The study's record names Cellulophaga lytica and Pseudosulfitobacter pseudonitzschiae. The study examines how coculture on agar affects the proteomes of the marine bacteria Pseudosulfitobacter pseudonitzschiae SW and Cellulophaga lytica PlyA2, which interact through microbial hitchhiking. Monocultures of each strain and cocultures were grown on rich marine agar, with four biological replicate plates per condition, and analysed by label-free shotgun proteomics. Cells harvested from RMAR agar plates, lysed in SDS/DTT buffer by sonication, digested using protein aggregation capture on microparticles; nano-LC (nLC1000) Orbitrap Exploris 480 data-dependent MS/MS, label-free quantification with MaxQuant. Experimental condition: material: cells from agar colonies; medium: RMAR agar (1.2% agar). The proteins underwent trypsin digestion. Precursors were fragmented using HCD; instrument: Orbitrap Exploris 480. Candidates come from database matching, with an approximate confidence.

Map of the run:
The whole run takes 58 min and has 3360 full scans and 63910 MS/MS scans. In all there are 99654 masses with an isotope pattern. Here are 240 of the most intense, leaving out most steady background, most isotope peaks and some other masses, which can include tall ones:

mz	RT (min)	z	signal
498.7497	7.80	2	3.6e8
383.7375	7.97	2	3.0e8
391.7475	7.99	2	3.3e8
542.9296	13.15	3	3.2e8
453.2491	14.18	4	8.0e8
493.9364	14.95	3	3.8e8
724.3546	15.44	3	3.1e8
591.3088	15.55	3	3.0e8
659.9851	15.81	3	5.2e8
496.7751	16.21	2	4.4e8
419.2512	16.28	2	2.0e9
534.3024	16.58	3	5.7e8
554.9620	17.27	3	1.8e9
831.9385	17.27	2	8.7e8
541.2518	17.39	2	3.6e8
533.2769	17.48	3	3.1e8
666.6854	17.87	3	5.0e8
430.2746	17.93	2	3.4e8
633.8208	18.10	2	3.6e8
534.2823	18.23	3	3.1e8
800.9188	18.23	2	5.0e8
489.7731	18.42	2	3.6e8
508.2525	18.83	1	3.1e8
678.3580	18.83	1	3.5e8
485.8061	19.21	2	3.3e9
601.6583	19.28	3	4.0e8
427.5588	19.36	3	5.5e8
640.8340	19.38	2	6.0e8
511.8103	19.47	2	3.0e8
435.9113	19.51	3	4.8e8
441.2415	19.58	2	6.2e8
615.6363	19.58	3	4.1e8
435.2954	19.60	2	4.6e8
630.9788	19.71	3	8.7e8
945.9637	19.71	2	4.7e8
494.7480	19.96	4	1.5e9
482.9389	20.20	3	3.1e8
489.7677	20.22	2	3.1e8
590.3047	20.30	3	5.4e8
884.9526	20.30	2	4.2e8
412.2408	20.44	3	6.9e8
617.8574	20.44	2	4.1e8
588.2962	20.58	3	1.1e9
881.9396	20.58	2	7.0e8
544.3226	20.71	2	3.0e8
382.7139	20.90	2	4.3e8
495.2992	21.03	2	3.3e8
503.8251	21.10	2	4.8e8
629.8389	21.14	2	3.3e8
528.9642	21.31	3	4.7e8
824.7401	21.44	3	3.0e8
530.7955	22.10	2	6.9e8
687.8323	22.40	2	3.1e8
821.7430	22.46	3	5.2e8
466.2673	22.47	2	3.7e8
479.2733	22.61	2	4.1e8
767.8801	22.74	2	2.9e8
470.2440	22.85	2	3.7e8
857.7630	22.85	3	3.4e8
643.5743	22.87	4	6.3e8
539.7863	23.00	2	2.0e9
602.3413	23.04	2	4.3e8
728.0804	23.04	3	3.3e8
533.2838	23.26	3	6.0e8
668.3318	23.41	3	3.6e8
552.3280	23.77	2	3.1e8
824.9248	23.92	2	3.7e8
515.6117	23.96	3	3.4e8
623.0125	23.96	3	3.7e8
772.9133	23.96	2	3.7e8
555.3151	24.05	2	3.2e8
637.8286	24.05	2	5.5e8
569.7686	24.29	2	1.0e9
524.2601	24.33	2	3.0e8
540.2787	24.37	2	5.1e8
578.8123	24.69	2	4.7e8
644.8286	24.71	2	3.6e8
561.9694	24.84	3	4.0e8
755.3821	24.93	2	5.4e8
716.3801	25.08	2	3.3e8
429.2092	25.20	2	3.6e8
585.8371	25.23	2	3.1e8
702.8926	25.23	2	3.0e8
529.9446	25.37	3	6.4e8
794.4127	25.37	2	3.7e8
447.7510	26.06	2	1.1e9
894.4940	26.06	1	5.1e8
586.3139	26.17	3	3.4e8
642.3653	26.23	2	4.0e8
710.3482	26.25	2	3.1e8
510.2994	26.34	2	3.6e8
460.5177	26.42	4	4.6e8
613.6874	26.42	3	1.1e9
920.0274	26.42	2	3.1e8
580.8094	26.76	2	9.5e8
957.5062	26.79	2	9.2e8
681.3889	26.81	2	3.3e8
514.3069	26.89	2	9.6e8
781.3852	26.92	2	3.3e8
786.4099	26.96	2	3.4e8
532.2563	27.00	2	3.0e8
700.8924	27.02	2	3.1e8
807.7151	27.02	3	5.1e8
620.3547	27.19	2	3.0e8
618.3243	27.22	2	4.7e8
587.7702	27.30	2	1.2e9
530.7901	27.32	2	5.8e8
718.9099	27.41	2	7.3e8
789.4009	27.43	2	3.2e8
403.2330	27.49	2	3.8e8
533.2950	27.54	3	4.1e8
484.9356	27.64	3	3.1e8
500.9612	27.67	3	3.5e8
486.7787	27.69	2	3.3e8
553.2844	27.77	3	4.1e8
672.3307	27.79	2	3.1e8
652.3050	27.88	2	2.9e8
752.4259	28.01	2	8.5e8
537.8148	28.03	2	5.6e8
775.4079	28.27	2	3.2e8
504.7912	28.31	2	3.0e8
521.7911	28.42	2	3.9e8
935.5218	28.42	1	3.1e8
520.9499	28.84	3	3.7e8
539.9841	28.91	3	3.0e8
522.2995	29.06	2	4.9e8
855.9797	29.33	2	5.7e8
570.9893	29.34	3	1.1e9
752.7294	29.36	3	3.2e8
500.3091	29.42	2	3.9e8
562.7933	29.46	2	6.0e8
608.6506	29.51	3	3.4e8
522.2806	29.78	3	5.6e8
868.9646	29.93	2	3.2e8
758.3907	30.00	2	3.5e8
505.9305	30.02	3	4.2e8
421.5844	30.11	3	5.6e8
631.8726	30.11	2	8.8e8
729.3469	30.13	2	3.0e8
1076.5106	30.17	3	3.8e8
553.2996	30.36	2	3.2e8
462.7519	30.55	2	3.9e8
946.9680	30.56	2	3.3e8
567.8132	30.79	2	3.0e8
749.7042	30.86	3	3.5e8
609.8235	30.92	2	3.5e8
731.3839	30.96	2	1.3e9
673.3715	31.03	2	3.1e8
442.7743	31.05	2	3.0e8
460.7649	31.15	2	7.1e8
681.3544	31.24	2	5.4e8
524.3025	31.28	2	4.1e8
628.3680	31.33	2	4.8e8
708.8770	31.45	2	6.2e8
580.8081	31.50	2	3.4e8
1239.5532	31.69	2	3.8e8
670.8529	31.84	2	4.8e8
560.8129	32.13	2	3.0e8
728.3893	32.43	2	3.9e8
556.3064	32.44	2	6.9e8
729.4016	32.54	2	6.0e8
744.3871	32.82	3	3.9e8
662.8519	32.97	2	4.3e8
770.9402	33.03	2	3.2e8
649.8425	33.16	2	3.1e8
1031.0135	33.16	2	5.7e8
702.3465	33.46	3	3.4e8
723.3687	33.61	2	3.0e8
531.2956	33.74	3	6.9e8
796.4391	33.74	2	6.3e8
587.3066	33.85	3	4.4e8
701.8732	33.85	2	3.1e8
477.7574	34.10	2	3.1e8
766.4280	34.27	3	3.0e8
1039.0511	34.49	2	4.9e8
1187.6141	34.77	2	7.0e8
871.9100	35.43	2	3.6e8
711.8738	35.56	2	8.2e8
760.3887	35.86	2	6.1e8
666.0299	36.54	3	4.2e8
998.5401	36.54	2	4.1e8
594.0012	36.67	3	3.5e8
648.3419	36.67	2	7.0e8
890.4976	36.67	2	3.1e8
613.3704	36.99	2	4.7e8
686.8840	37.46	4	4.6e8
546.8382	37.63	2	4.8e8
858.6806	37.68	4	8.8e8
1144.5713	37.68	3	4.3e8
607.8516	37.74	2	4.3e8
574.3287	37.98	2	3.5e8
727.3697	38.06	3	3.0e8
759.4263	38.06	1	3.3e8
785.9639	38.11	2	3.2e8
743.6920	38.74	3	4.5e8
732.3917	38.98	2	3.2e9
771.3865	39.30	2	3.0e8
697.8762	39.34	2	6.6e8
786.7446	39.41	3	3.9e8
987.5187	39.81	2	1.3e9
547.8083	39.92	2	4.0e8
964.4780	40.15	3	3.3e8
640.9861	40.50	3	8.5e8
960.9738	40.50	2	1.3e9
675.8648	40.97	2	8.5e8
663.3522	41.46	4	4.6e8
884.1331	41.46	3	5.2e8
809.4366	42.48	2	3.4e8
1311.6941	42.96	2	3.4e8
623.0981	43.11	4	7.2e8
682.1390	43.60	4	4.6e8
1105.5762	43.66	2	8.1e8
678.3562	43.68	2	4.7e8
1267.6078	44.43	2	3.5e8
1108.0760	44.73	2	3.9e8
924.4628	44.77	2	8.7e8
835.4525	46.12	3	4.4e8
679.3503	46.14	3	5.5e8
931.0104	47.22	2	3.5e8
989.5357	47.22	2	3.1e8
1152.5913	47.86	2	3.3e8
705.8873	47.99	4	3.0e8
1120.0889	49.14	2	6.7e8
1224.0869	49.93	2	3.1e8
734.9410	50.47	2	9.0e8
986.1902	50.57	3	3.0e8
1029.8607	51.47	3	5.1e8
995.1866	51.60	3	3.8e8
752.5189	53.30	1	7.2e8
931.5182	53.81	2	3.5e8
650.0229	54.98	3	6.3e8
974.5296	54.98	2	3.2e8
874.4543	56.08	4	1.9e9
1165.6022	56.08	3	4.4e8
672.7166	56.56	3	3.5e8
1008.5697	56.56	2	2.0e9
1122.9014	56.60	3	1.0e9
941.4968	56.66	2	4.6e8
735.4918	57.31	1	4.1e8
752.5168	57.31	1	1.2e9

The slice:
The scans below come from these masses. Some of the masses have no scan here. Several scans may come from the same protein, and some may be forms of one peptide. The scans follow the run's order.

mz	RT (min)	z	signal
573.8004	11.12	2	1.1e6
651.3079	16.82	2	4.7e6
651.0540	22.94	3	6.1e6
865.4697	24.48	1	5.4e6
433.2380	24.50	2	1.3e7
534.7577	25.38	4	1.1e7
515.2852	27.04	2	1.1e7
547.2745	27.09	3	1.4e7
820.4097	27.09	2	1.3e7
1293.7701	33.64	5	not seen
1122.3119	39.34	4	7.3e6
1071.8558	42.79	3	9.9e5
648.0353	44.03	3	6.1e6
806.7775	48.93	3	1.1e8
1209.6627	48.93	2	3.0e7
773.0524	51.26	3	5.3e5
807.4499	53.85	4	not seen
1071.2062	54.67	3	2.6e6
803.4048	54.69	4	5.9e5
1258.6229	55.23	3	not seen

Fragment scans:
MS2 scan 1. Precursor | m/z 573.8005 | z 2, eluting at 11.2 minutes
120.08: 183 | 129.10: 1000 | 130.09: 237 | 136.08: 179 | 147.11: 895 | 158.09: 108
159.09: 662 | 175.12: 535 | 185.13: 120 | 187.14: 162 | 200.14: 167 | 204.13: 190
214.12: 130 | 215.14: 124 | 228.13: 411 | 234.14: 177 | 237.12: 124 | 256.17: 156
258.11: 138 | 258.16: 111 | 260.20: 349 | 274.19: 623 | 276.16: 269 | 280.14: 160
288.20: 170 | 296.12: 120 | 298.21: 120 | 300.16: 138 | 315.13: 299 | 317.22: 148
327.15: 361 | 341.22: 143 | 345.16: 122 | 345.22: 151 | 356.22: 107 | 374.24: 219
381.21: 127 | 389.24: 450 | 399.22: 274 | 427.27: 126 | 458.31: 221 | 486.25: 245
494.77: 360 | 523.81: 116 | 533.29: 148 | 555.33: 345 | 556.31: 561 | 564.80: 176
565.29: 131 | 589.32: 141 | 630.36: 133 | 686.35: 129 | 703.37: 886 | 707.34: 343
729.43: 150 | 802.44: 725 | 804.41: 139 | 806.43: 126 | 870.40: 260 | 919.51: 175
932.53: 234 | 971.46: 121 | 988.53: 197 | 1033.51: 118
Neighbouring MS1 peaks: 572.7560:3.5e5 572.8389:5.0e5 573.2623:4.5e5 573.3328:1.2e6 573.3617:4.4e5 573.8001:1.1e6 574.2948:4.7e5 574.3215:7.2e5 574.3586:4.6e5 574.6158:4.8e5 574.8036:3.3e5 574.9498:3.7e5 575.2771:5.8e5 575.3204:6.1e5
Fragment matches:
y1-18 129.10
y1 147.11
y6 703.37
y7 802.44
immonium W 159.09
b3-18 327.15
y8^2 494.77
NAE internal 315.13
y8-17^2 486.25
y1-17 130.09
y8 988.53
prec-18^2 564.80
y5 589.32
prec-17^2 565.29
y6-17 686.35
b3 345.16
Candidate peptides:
- GTWVNAENKK [0.99]
From: Lipoprotein (Celly_2254, F0RFU9)

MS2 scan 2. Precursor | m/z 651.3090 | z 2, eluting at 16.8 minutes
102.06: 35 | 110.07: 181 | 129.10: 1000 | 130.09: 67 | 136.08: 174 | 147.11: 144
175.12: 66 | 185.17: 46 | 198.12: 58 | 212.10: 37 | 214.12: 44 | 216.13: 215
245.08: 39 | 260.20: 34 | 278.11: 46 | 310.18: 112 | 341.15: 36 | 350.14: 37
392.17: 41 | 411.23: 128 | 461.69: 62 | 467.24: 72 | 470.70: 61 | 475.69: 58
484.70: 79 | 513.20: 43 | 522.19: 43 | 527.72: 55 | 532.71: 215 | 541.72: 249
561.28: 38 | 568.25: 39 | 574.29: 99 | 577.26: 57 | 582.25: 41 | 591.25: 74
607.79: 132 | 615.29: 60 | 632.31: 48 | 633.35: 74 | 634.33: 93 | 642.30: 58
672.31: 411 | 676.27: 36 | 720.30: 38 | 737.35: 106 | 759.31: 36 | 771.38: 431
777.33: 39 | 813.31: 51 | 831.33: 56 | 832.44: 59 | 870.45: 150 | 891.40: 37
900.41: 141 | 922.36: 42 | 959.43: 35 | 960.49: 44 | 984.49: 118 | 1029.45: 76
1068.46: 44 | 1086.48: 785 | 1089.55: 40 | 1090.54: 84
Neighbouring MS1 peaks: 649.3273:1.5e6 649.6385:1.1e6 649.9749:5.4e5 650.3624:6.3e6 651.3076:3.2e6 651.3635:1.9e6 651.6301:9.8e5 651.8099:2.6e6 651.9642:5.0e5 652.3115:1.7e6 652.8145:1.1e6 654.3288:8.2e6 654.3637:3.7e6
Fragment matches:
y1-18 129.10
y8 1086.48
b2 216.13
immonium Y 136.08
y1 147.11
y6 900.41
y9^2 607.79
y3 411.23
y2 310.18
y5 737.35
y4 574.29
y7 1029.45
YYYT internal 591.25
y1-17 130.09
b2-18 198.12
prec-18^2 642.30
y8-18 1068.46
GEYY internal 513.20
GEY internal 350.14
immonium E 102.06
Candidate peptides:
- SKGEYYYTYK [0.99]
From: Lipoprotein (Celly_2254, F0RFU9)

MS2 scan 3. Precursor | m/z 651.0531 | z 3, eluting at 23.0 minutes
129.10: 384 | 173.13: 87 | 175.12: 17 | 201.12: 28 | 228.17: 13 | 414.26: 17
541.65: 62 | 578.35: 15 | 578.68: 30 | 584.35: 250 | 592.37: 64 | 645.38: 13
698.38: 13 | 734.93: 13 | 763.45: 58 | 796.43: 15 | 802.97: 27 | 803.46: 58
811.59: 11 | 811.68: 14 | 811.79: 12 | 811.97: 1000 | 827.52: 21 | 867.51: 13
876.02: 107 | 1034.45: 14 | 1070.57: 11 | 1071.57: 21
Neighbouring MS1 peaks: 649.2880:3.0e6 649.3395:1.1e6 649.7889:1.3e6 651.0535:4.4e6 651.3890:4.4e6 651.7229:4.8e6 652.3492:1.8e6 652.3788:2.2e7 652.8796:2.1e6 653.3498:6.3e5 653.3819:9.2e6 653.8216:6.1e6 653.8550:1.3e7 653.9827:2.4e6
Fragment matches: nothing assigned
Candidate peptides: no peptide assigned

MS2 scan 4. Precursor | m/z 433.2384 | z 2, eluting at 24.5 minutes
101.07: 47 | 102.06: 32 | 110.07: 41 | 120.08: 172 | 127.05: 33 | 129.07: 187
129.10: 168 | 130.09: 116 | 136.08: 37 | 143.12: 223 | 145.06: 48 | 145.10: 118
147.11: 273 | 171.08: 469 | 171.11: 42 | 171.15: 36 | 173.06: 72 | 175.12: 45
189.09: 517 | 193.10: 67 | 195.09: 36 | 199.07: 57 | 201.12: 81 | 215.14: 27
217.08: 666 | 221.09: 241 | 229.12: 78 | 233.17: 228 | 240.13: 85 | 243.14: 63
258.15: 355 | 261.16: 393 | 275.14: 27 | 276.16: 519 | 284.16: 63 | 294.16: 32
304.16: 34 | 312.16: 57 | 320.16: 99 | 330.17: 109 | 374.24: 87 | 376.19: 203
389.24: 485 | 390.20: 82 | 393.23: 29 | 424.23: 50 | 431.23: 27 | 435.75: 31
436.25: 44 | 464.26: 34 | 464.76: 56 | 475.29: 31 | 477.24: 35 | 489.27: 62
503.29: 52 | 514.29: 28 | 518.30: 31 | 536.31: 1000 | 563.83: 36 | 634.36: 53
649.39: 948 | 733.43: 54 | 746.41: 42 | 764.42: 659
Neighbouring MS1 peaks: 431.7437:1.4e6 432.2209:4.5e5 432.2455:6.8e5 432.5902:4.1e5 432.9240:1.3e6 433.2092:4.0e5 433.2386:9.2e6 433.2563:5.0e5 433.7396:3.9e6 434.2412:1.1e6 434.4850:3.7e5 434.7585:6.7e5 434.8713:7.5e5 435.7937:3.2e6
Fragment matches:
y4 536.31
y5 649.39
b2 217.08
y6 764.42
y2 276.16
a2 189.09
y3 389.24
IF internal 261.16
y2-18 258.15
y1 147.11
IF-28 internal 233.17
DIF internal 376.19
immonium F 120.08
y1-18 129.10
y1-17 130.09
b3 330.17
IFI internal 374.24
DI-28 internal 201.12
DI internal 229.12
IE internal 243.14
DIFI internal 489.27
b3-18 312.16
b2-18 199.07
IFIE internal 503.29
prec-18^2 424.23
y6-18 746.41
b4 477.24
immonium E 102.06
y4-18 518.30
IE-28 internal 215.14
Candidate peptides:
- TDIFIEK [0.99]
From: Tetracyclin repressor-like C-terminal domain-containing protein (Celly_3161, F0RE23)

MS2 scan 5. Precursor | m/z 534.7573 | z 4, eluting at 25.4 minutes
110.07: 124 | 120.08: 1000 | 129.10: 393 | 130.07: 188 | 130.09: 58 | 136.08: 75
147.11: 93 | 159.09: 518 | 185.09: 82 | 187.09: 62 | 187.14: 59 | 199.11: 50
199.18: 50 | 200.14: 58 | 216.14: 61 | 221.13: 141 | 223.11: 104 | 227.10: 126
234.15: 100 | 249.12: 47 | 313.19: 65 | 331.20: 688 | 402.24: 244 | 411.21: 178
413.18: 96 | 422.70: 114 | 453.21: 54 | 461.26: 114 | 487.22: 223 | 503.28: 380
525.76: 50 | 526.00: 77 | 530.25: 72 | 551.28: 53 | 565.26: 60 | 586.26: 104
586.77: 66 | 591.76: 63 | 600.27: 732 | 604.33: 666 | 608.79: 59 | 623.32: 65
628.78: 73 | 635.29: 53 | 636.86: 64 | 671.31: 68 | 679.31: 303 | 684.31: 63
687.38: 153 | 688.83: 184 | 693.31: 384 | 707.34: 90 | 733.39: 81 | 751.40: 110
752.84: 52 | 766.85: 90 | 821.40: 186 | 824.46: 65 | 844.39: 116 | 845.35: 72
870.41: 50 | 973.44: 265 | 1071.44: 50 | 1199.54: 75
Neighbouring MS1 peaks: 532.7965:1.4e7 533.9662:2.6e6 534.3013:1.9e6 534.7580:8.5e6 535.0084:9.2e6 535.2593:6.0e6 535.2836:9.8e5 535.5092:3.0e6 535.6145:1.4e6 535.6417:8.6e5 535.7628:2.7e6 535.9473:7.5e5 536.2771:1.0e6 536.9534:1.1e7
Fragment matches: nothing assigned
Candidate peptides: no reliable match

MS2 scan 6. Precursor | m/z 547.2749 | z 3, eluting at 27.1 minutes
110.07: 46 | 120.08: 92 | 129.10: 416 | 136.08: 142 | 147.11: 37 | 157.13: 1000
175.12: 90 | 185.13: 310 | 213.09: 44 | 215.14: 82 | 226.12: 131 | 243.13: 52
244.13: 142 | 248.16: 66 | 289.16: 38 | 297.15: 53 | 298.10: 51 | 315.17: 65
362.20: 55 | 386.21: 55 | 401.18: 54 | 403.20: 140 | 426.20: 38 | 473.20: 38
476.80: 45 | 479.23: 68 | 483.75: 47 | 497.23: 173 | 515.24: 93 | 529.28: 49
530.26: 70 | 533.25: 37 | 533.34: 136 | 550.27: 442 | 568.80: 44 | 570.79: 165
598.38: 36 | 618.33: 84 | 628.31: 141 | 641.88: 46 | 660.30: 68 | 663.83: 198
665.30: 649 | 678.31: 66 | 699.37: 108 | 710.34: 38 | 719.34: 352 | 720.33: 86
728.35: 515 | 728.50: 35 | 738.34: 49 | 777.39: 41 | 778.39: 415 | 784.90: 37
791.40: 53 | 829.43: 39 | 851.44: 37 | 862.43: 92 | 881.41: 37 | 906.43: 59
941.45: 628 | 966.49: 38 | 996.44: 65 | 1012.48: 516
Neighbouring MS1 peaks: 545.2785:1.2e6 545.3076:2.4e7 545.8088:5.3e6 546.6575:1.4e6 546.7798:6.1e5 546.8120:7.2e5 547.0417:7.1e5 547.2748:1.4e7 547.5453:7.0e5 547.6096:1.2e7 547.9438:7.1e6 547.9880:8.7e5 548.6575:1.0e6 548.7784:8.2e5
Fragment matches:
a2 157.13
y5 665.30
y7 941.45
y8 1012.48
y12^2 728.35
y4 550.27
y6 778.39
y12-18^2 719.34
b2 185.13
y11^2 663.83
y9^2 570.79
immonium Y 136.08
DK internal 244.13
y10^2 628.31
y3 403.20
b7 699.37
immonium F 120.08
b8 862.43
y1 175.12
LE-28 internal 215.14
ADK internal 315.17
LE internal 243.13
y2 289.16
y13^2 784.90
y4-17 533.25
Candidate peptides:
- ALEADKAYLDFNNR [0.99]
From: Tetracyclin repressor-like C-terminal domain-containing protein (Celly_3161, F0RE23)

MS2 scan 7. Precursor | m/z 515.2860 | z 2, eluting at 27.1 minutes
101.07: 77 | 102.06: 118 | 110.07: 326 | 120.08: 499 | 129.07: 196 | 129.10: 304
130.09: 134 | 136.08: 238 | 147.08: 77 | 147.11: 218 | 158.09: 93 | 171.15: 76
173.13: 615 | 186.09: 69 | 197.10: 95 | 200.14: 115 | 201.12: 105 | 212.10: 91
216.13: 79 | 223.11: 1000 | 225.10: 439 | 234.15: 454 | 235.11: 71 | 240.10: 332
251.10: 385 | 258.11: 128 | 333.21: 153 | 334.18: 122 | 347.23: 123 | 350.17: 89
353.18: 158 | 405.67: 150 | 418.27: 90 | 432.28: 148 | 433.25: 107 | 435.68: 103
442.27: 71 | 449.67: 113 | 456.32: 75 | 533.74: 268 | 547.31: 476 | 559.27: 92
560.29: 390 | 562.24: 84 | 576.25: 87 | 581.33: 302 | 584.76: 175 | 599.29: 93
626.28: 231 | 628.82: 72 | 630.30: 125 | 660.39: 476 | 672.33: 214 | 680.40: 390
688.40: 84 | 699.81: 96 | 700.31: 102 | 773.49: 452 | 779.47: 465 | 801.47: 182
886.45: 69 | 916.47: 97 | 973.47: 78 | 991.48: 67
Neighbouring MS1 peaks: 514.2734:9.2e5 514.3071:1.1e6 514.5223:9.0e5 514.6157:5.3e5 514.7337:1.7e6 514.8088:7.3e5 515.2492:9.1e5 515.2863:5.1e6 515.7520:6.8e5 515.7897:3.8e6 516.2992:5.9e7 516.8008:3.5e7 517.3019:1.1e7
Fragment matches:
a2 223.11
y7 779.47
y2 234.15
y6 680.40
b2 251.10
y1-18 129.10
y5 581.33
immonium Y 136.08
y1 147.11
y1-17 130.09
y3 347.23
VYA internal 334.18
VVYA internal 433.25
y4-17^2 201.12
y4 418.27
b3 350.17
y2-18 216.13
Candidate peptides:
- SYVVYALSK [0.99]
From: Tetracyclin repressor-like C-terminal domain-containing protein (Celly_3161, F0RE23)
Looks chimeric with: EQLLDVVSK, 2+, precursor 515.79. Ions: b2 258.11, y3 333.21, y4 432.28, y5 547.31, y6 660.39

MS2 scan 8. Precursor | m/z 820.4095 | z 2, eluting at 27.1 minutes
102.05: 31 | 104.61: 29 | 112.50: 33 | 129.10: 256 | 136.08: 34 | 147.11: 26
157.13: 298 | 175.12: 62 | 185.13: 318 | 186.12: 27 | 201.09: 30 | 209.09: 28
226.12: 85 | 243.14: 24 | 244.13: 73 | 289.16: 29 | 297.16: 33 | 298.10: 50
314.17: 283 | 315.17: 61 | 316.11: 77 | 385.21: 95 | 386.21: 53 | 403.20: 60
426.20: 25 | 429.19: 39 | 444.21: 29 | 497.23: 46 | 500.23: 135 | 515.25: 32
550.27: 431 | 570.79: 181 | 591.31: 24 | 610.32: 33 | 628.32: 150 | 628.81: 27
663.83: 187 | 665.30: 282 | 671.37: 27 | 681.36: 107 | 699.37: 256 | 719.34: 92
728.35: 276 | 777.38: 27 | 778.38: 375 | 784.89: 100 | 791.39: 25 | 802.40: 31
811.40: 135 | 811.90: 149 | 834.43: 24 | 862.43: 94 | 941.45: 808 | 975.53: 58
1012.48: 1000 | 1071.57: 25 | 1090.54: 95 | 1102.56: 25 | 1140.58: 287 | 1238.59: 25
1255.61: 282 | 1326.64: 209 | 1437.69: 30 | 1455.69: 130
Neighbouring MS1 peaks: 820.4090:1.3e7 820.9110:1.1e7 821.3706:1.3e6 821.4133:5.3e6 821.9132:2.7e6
Same neutral mass as scan 6, at another charge and at about the same time. The peaks in common include that scan's y5, y6, y7, y8, y9^2, y11^2, y12^2 and y13^2.
Fragment matches:
y8 1012.48
y7 941.45
y4 550.27
y6 778.38
b2 185.13
a2 157.13
y9 1140.58
b3 314.17
y10 1255.61
y5 665.30
y12^2 728.35
b7 699.37
y11 1326.64
y11^2 663.83
y9^2 570.79
prec-17^2 811.90
prec-18^2 811.40
b5 500.23
y12 1455.69
b7-18 681.36
y13^2 784.89
b4 385.21
b10 1090.54
b8 862.43
y12-18^2 719.34
EAD internal 316.11
DK internal 244.13
y1 175.12
ADK internal 315.17
y3 403.20
EAD-18 internal 298.10
immonium Y 136.08
b6-18 610.32
immonium E 102.05
EA internal 201.09
y12-18 1437.69
EADK internal 444.21
y2 289.16
a7 671.37
Candidate peptides:
- ALEADKAYLDFNNR [0.99]
From: Tetracyclin repressor-like C-terminal domain-containing protein (Celly_3161, F0RE23)

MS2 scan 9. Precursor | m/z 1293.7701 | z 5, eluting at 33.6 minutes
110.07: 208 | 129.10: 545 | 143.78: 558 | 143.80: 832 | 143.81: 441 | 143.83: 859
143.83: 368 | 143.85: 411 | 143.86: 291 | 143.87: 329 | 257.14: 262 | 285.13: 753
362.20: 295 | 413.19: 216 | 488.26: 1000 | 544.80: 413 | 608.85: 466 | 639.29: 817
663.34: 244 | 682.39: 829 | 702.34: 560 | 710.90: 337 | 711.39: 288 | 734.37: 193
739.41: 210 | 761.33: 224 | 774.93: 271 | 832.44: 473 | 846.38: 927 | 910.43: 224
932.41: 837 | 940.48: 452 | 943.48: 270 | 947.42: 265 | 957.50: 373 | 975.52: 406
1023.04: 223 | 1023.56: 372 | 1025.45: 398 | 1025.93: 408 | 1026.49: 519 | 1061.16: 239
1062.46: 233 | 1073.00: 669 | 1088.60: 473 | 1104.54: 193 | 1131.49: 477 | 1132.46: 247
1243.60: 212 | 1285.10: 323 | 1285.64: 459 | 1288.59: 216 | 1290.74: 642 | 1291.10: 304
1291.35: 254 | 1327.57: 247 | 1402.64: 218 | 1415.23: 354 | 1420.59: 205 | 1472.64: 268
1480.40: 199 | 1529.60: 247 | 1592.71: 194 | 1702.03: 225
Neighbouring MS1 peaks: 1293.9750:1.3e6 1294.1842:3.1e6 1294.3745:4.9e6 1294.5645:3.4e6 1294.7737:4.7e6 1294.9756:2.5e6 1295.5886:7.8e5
Fragment matches: nothing assigned
Candidate peptides: no confident match

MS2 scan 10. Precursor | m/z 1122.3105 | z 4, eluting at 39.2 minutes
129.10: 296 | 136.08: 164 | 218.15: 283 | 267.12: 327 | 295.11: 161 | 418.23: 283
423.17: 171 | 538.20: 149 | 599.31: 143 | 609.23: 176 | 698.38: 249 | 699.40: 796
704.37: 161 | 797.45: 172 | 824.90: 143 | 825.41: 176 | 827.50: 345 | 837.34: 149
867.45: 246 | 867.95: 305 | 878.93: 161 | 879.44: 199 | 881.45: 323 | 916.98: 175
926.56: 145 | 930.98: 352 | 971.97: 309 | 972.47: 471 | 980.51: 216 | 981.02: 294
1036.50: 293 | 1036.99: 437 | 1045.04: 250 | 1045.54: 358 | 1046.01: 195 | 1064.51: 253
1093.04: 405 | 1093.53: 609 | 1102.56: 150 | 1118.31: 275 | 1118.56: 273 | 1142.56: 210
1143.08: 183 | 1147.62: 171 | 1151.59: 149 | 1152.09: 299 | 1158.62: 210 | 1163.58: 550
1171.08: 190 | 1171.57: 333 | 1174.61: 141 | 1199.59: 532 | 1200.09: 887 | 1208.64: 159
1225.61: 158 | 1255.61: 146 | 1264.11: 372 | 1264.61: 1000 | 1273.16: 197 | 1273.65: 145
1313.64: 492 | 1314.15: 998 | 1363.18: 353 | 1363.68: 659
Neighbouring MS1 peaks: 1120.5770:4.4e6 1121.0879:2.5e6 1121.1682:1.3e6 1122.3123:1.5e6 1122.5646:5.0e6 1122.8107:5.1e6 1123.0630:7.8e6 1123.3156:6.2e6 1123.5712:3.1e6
Fragment matches: nothing assigned
Candidate peptides: no peptide assigned

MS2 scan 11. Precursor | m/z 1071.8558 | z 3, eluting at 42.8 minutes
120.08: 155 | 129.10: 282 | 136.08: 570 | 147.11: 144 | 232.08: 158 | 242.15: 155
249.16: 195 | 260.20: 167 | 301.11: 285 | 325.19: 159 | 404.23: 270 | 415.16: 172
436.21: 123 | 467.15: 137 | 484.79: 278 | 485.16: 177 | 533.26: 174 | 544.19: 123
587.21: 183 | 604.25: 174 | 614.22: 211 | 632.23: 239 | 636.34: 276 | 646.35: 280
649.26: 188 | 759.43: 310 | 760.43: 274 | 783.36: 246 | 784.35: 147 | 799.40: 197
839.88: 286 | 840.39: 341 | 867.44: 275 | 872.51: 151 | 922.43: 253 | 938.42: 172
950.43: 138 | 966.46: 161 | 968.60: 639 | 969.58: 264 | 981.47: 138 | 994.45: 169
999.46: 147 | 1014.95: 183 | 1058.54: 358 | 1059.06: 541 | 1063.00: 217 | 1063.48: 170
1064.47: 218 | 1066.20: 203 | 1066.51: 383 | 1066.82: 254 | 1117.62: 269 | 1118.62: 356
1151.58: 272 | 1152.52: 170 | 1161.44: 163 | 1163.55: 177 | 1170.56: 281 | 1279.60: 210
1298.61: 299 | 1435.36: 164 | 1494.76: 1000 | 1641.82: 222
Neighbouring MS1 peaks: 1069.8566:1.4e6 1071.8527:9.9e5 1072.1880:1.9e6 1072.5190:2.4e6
Fragment matches: nothing assigned
Candidate peptides: no peptide assigned
Some peaks fit a peptide that may have been co-isolated: NNDAEINAQEDEPLEINSVSSALIIEGATR, 3+, precursor 1071.53. Ions: y4 404.23, b4 415.16, y6 646.35, y7 759.43, y11 1117.62

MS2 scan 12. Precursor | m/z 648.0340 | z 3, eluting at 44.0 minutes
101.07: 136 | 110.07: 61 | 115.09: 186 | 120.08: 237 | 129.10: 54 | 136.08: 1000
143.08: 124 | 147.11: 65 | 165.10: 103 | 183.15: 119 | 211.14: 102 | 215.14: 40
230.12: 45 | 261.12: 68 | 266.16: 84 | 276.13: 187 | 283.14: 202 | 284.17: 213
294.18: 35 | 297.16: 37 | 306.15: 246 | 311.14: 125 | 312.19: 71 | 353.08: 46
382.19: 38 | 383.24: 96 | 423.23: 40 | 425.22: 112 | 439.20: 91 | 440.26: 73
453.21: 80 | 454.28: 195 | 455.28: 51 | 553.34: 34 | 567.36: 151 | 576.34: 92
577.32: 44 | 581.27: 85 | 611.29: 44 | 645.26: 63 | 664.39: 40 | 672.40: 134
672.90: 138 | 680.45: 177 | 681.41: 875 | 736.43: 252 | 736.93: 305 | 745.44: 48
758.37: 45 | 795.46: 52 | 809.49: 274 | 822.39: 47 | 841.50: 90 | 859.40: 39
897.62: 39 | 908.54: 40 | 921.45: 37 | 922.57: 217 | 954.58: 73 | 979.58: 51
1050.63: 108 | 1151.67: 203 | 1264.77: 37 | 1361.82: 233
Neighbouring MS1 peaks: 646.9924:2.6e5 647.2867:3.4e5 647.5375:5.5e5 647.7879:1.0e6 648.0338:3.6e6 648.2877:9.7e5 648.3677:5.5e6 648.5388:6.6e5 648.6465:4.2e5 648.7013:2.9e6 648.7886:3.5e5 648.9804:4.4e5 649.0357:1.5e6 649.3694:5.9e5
Fragment matches:
immonium Y 136.08
y12^2 681.41
y13-17^2 736.93
y7 809.49
y13-18^2 736.43
b3 306.15
immonium F 120.08
y12 1361.82
y8 922.57
y2 284.17
y10 1151.67
YF-28 internal 283.14
y4 454.28
FQ internal 276.13
a2 115.09
y6 680.45
y5 567.36
y12-17^2 672.90
immonium Q 101.07
y12-18^2 672.40
YF internal 311.14
b2 143.08
PL-28 internal 183.15
a4 425.22
y9 1050.63
PL internal 211.14
y3 383.24
y10^2 576.34
YFQ internal 439.20
b5 581.27
y2-18 266.16
b4 453.21
QPLT internal 440.26
PLT internal 312.19
y1 147.11
immonium H 110.07
y1-18 129.10
y13^2 745.44
TQ internal 230.12
LT internal 215.14
y11 1264.77
PLT-18 internal 294.18
Candidate peptides:
- AAYFQPLTQLELIAVHK [0.99]
From: DNA repair protein RecO (recO, F0REU1)

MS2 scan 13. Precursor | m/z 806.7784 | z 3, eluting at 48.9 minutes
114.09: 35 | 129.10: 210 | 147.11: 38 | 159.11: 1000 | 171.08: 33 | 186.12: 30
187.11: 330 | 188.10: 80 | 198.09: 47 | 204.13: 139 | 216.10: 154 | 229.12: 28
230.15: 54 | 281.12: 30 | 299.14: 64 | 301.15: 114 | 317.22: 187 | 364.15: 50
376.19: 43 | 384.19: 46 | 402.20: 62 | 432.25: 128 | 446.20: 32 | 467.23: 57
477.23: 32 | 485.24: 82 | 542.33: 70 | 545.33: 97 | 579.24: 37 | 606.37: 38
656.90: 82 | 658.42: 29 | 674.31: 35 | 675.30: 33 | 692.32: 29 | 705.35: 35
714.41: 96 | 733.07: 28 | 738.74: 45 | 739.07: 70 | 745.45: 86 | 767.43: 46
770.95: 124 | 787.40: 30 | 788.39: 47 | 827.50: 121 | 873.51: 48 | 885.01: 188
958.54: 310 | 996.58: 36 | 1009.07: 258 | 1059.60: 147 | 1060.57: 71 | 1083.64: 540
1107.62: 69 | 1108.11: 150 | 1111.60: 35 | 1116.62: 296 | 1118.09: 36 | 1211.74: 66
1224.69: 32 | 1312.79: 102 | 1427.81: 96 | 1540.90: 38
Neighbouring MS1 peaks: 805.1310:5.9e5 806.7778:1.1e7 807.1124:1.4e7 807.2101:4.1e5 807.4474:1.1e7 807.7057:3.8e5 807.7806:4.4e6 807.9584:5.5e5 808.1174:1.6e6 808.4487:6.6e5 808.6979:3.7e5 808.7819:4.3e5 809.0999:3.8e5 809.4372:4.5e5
Fragment matches:
y3^2 159.11
y10 1083.64
b2 187.11
y17^2 958.54
y20^2 1116.62
y18^2 1009.07
y1-18 129.10
y16^2 885.01
y3 317.22
NT internal 216.10
b20^2 1108.11
y19^2 1059.60
y2 204.13
y4 432.25
y14^2 770.95
y15^2 827.50
b3 301.15
y12 1312.79
y5 545.33
y13 1427.81
y13^2 714.41
y7 745.45
y12^2 656.90
b5-18 485.24
NT-28 internal 188.10
y10^2 542.33
y11 1211.74
b4 402.20
TK internal 230.15
TFD internal 364.15
y8 873.51
NT-18 internal 198.09
b4-18 384.19
FDL internal 376.19
y11^2 606.37
y14 1540.90
y1 147.11
TFDL internal 477.23
y2-18 186.12
DL internal 229.12
Candidate peptides:
- SVNTTFDLLDTKPLQSIIDLGK [0.99]
From: Tetracyclin repressor-like C-terminal domain-containing protein (Celly_3161, F0RE23)

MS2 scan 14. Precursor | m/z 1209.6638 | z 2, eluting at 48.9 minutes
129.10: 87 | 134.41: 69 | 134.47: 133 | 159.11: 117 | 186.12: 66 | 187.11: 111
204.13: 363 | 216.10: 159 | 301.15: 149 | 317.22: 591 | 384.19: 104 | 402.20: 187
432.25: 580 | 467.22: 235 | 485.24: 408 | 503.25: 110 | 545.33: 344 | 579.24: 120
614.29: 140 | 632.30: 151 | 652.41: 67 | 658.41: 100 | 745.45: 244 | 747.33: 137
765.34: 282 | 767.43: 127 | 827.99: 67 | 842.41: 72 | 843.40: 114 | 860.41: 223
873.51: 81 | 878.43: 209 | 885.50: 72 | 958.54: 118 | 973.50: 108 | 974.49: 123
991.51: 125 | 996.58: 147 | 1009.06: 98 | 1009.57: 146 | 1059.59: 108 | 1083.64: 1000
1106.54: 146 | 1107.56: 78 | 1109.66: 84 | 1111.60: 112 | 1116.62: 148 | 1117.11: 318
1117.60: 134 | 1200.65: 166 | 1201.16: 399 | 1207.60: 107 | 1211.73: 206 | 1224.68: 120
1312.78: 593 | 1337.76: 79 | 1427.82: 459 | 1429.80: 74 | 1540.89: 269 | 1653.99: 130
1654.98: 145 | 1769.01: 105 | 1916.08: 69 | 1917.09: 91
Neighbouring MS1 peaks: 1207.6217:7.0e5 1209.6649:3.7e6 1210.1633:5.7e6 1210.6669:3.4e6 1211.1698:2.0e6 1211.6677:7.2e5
Same neutral mass as scan 13, in a different charge state and at about the same time. The peaks in common include scan 13's y11, y12, y13, y14, y17^2, y18^2, y19^2 and y20^2.
Fragment matches:
y10 1083.64
y12 1312.78
y3 317.22
y4 432.25
y13 1427.82
b5-18 485.24
prec-17^2 1201.16
y2 204.13
y5 545.33
y20^2 iso1 1117.11
b7 765.34
y14 1540.89
y7 745.45
b8-18 860.41
b8 878.43
y11 1211.73
b4 402.20
prec-18^2 1200.65
NT internal 216.10
b6-18 632.30
b3 301.15
y20^2 1116.62
y18^2 iso1 1009.57
b10 1106.54
b7-18 747.33
y15 1653.99
b9 991.51
b9-17 974.49
y17^2 958.54
a2 159.11
b2 187.11
b5 503.25
b9-18 973.50
y19^2 1059.59
b11 1207.60
y16 1769.01
b4-18 384.19
y6 658.41
y18^2 1009.06
y17 iso1 1917.09
y1-18 129.10
y8 873.51
y17 1916.08
PLQSII internal 652.41
y2-18 186.12
Candidate peptides:
- SVNTTFDLLDTKPLQSIIDLGK [0.99]
From: Tetracyclin repressor-like C-terminal domain-containing protein (Celly_3161, F0RE23)

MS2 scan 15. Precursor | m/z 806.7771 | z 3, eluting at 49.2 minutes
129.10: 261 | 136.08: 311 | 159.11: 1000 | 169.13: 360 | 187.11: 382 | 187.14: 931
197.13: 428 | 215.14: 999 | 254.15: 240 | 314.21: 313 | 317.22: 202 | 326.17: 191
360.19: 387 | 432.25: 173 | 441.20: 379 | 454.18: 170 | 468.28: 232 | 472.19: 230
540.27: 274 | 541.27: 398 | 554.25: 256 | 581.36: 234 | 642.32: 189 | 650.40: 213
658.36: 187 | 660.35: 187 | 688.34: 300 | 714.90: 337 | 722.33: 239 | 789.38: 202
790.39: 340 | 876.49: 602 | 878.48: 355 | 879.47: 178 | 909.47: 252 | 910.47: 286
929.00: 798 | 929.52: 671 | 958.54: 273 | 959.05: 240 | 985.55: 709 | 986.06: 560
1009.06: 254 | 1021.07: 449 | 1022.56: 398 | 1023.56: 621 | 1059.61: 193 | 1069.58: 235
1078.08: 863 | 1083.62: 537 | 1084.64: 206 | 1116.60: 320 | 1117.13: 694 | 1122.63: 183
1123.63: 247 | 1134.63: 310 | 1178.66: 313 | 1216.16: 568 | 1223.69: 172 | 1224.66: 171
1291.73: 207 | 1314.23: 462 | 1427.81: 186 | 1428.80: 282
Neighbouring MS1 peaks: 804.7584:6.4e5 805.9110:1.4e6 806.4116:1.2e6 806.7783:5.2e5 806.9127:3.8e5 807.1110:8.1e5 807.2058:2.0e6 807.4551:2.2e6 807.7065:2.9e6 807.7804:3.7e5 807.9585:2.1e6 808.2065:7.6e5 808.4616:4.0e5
Same neutral mass as scan 14, at another charge and at about the same time. Recurring here: that scan's y3, y4, y10, y13, y17^2, y18^2, y19^2 and y20^2.
Fragment matches:
y3^2 159.11
b17-17^2 929.00
b18-17^2 985.55
y16-17^2 876.49
y10 1083.62
b2 187.11
y20^2 1116.60
y17^2 958.54
y1-18 129.10
y18^2 1009.06
y3 317.22
y19^2 1059.61
y13 1427.81
y4 432.25
Candidate peptides:
- SVNTTFDLLDTKPLQSIIDLGK [0.90]
From: Tetracyclin repressor-like C-terminal domain-containing protein (Celly_3161, F0RE23)
Looks chimeric with: TLVATLPVYLNALTGNGVHLVTVNDYLAKR, 4+, precursor 807.20. Ions: b2 215.14, b3 314.21, y5 650.40, y7 879.47, y11 1291.73, y12 1428.80

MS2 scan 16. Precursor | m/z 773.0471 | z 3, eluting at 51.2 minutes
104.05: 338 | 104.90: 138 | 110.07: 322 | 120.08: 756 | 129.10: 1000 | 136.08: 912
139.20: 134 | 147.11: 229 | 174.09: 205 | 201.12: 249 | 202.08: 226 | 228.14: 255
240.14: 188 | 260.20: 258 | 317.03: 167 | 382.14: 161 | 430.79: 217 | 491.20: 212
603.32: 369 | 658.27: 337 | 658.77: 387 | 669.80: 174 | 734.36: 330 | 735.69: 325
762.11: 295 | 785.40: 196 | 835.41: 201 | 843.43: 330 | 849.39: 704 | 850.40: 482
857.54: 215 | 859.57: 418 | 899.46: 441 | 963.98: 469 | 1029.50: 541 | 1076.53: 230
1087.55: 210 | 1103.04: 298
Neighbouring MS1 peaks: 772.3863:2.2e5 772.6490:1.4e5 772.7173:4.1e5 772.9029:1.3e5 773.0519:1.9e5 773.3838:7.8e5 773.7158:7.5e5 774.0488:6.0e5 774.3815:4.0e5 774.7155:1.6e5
Fragment matches: nothing assigned
Candidate peptides: none found

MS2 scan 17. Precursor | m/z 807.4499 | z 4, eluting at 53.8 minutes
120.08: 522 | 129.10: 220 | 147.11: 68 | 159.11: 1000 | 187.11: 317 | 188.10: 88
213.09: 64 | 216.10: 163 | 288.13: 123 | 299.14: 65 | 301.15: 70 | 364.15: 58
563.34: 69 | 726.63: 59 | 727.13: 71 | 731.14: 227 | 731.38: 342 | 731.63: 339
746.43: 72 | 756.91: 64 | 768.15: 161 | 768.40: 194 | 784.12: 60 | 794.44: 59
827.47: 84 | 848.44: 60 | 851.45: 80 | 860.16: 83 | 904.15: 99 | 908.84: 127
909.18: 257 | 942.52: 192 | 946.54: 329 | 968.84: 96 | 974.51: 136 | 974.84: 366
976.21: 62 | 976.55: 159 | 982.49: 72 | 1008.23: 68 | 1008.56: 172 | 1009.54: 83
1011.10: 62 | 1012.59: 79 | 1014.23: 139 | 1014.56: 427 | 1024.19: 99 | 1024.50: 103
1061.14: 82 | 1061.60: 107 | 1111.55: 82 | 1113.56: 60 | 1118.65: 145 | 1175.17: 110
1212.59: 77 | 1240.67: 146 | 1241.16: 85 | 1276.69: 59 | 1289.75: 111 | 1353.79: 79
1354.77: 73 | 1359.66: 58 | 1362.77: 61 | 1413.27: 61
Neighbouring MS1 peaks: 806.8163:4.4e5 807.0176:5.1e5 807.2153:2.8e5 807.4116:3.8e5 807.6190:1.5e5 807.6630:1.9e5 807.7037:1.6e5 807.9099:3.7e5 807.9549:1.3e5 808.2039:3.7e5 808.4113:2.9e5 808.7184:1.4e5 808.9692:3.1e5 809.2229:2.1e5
Relative to scan 13, this peptide measures about 808.46 Da heavier. Recurring here: that scan's b2, b3 and y1. Moved by the same mass, divided by the ion's charge: that scan's y2 to 1012.59 (y8 here), y3^2 to 563.34 (y9^2 here), y5 to 1353.79 (y11 here), y10^2 to 946.54 (y16^2 here), y12^2 to 1061.14 (y18^2 here).
Fragment matches:
a2 159.11
immonium F 120.08
y26^3 iso1 1014.56
y16^2 946.54
b2 187.11
y23^3 iso1 909.18
y1-18 129.10
y24^3 942.52
NT internal 216.10
y25^3 iso1 976.55
y10 1240.67
y19^2 1118.65
y26^3 1014.23
y23^3 908.84
y20^2 1175.17
NT-28 internal 188.10
y6 827.47
y18^2 1061.14
y8 1012.59
y11 1353.79
b3 301.15
y9^2 563.34
y1 147.11
y25^3 976.21
y23^2 1362.77
y24^2 1413.27
TFD internal 364.15
Candidate peptides:
- SVNTTFDLLDTKPLQSIIDLGKFIYKEK [0.99]
From: Tetracyclin repressor-like C-terminal domain-containing protein (Celly_3161, F0RE23)

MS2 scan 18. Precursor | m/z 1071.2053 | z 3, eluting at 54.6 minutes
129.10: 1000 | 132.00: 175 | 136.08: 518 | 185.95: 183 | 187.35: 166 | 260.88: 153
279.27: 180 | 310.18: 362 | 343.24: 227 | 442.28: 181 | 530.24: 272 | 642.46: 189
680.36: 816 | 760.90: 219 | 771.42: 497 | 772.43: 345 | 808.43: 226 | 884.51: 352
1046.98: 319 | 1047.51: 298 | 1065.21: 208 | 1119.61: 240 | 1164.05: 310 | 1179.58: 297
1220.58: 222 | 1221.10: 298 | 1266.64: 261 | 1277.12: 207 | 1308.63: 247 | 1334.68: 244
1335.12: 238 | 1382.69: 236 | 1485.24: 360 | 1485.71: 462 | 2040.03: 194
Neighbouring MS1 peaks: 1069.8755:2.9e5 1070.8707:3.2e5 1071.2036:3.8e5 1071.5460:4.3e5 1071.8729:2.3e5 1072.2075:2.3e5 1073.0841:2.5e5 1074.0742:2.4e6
Fragment matches:
y1-18 129.10
y6 680.36
immonium Y 136.08
b7 771.42
y2 310.18
y25^2 1485.24
b8 884.51
y17^2 1046.98
y19^2 1164.05
y11 1308.63
b3 343.24
y7 808.43
y20^2 1220.58
y13^2 760.90
prec-17^3 1065.21
y21^2 1277.12
Candidate peptides:
- KITAEDIISFYMN[Deamidated]YVLENEKQPSSVYK as its M+1 isotope [0.85]
From: Tetracyclin repressor-like C-terminal domain-containing protein (Celly_3161, F0RE23)

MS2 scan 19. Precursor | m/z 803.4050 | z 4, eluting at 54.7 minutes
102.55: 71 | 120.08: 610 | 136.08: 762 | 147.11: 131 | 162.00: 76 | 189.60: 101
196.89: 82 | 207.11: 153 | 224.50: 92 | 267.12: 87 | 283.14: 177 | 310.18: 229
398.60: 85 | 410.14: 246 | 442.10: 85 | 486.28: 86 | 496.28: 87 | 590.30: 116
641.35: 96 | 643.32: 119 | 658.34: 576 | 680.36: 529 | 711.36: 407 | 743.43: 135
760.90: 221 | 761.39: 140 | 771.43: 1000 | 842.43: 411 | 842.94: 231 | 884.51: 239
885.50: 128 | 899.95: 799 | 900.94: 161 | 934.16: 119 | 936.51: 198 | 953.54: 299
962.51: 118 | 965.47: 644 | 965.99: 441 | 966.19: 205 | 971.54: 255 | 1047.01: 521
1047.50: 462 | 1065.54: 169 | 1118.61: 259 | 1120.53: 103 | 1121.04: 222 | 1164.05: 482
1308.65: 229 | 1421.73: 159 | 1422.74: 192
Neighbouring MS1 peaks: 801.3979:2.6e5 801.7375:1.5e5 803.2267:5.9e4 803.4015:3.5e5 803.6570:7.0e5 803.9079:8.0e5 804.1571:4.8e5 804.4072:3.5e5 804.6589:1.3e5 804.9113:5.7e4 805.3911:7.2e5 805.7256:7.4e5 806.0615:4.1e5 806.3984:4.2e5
Fragment matches:
b7 771.43
y15^2 899.95
immonium Y 136.08
y16^2 965.47
immonium F 120.08
b6 658.34
y6 680.36
y17^2 1047.01
y19^2 1164.05
y14^2 842.43
y12^2 711.36
b9-18 953.54
b10 1118.61
b9 971.54
YMN[Deamidated] internal 410.14
b8 884.51
y11 1308.65
y2 310.18
y18^2 iso1 1121.04
y13^2 760.90
y8 936.51
y12 iso1 1422.74
y9 1065.54
y12 1421.73
a7 743.43
y1 147.11
y10^2 590.30
y18^2 1120.53
b11^2 641.35
y4 496.28
b9^2 486.28
Candidate peptides:
- KITAEDIISFYMN[Deamidated]YVLENEKQPSSVYK [0.98]
From: Tetracyclin repressor-like C-terminal domain-containing protein (Celly_3161, F0RE23)

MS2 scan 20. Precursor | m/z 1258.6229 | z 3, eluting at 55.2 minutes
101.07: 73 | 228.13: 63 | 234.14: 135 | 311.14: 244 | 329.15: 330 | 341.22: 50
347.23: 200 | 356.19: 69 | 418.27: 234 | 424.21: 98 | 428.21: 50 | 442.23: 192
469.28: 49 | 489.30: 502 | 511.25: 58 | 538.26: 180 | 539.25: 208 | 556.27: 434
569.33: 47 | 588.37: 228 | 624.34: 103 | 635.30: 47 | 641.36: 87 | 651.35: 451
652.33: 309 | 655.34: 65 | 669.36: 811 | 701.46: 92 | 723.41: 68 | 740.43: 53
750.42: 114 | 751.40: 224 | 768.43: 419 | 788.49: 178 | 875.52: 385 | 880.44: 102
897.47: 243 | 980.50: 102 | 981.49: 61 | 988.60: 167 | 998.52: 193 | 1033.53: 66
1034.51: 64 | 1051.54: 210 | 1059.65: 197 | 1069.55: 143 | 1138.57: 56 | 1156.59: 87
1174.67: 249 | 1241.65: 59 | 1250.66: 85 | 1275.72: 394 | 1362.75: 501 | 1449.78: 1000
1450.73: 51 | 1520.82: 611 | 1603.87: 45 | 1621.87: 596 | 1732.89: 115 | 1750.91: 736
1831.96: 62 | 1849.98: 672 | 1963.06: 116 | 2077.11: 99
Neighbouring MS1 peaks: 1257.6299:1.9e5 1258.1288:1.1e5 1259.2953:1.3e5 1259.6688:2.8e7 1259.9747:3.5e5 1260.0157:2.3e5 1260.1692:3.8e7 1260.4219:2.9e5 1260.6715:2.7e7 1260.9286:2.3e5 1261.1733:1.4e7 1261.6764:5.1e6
Fragment matches: nothing assigned
Candidate peptides: unidentified

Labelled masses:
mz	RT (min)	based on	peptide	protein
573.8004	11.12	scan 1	GTWVNAENKK	Lipoprotein (F0RFU9)
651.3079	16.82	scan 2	SKGEYYYTYK	Lipoprotein (F0RFU9)
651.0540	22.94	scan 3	unlabelled	-
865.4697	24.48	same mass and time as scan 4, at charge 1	TDIFIEK	Tetracyclin repressor-like C-terminal domain-containing protein (F0RE23)
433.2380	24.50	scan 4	TDIFIEK	Tetracyclin repressor-like C-terminal domain-containing protein (F0RE23)
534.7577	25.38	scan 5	unlabelled	-
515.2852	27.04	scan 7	SYVVYALSK	Tetracyclin repressor-like C-terminal domain-containing protein (F0RE23)
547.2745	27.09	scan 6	ALEADKAYLDFNNR	Tetracyclin repressor-like C-terminal domain-containing protein (F0RE23)
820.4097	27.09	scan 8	ALEADKAYLDFNNR	Tetracyclin repressor-like C-terminal domain-containing protein (F0RE23)
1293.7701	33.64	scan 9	unlabelled	-
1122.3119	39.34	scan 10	unlabelled	-
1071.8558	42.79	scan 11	unlabelled	-
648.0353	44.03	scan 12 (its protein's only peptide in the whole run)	AAYFQPLTQLELIAVHK	recO (rests on one peptide)
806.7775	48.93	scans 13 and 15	SVNTTFDLLDTKPLQSIIDLGK	Tetracyclin repressor-like C-terminal domain-containing protein (F0RE23)
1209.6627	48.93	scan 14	SVNTTFDLLDTKPLQSIIDLGK	Tetracyclin repressor-like C-terminal domain-containing protein (F0RE23)
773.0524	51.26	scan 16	unlabelled	-
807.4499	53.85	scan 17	SVNTTFDLLDTKPLQSIIDLGKFIYKEK	Tetracyclin repressor-like C-terminal domain-containing protein (F0RE23)
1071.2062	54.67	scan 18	KITAEDIISFYMN[Deamidated]YVLENEKQPSSVYK as its M+1 isotope	Tetracyclin repressor-like C-terminal domain-containing protein (F0RE23)
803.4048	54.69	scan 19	KITAEDIISFYMN[Deamidated]YVLENEKQPSSVYK	Tetracyclin repressor-like C-terminal domain-containing protein (F0RE23)
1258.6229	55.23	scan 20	unlabelled	-

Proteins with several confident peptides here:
- Scans 1 and 2: 2 peptides of Lipoprotein (Celly_2254, F0RFU9). These scans cover residues 129-138 and 176-185 of its 282 residues.
- Scans 4, 6, 7, 8, 13, 14, 15, 17, 18 and 19: 6 peptides of Tetracyclin repressor-like C-terminal domain-containing protein (Celly_3161, F0RE23). These scans cover residues 6-32, 69-82, 101-109 and 180-214 of its 219 residues.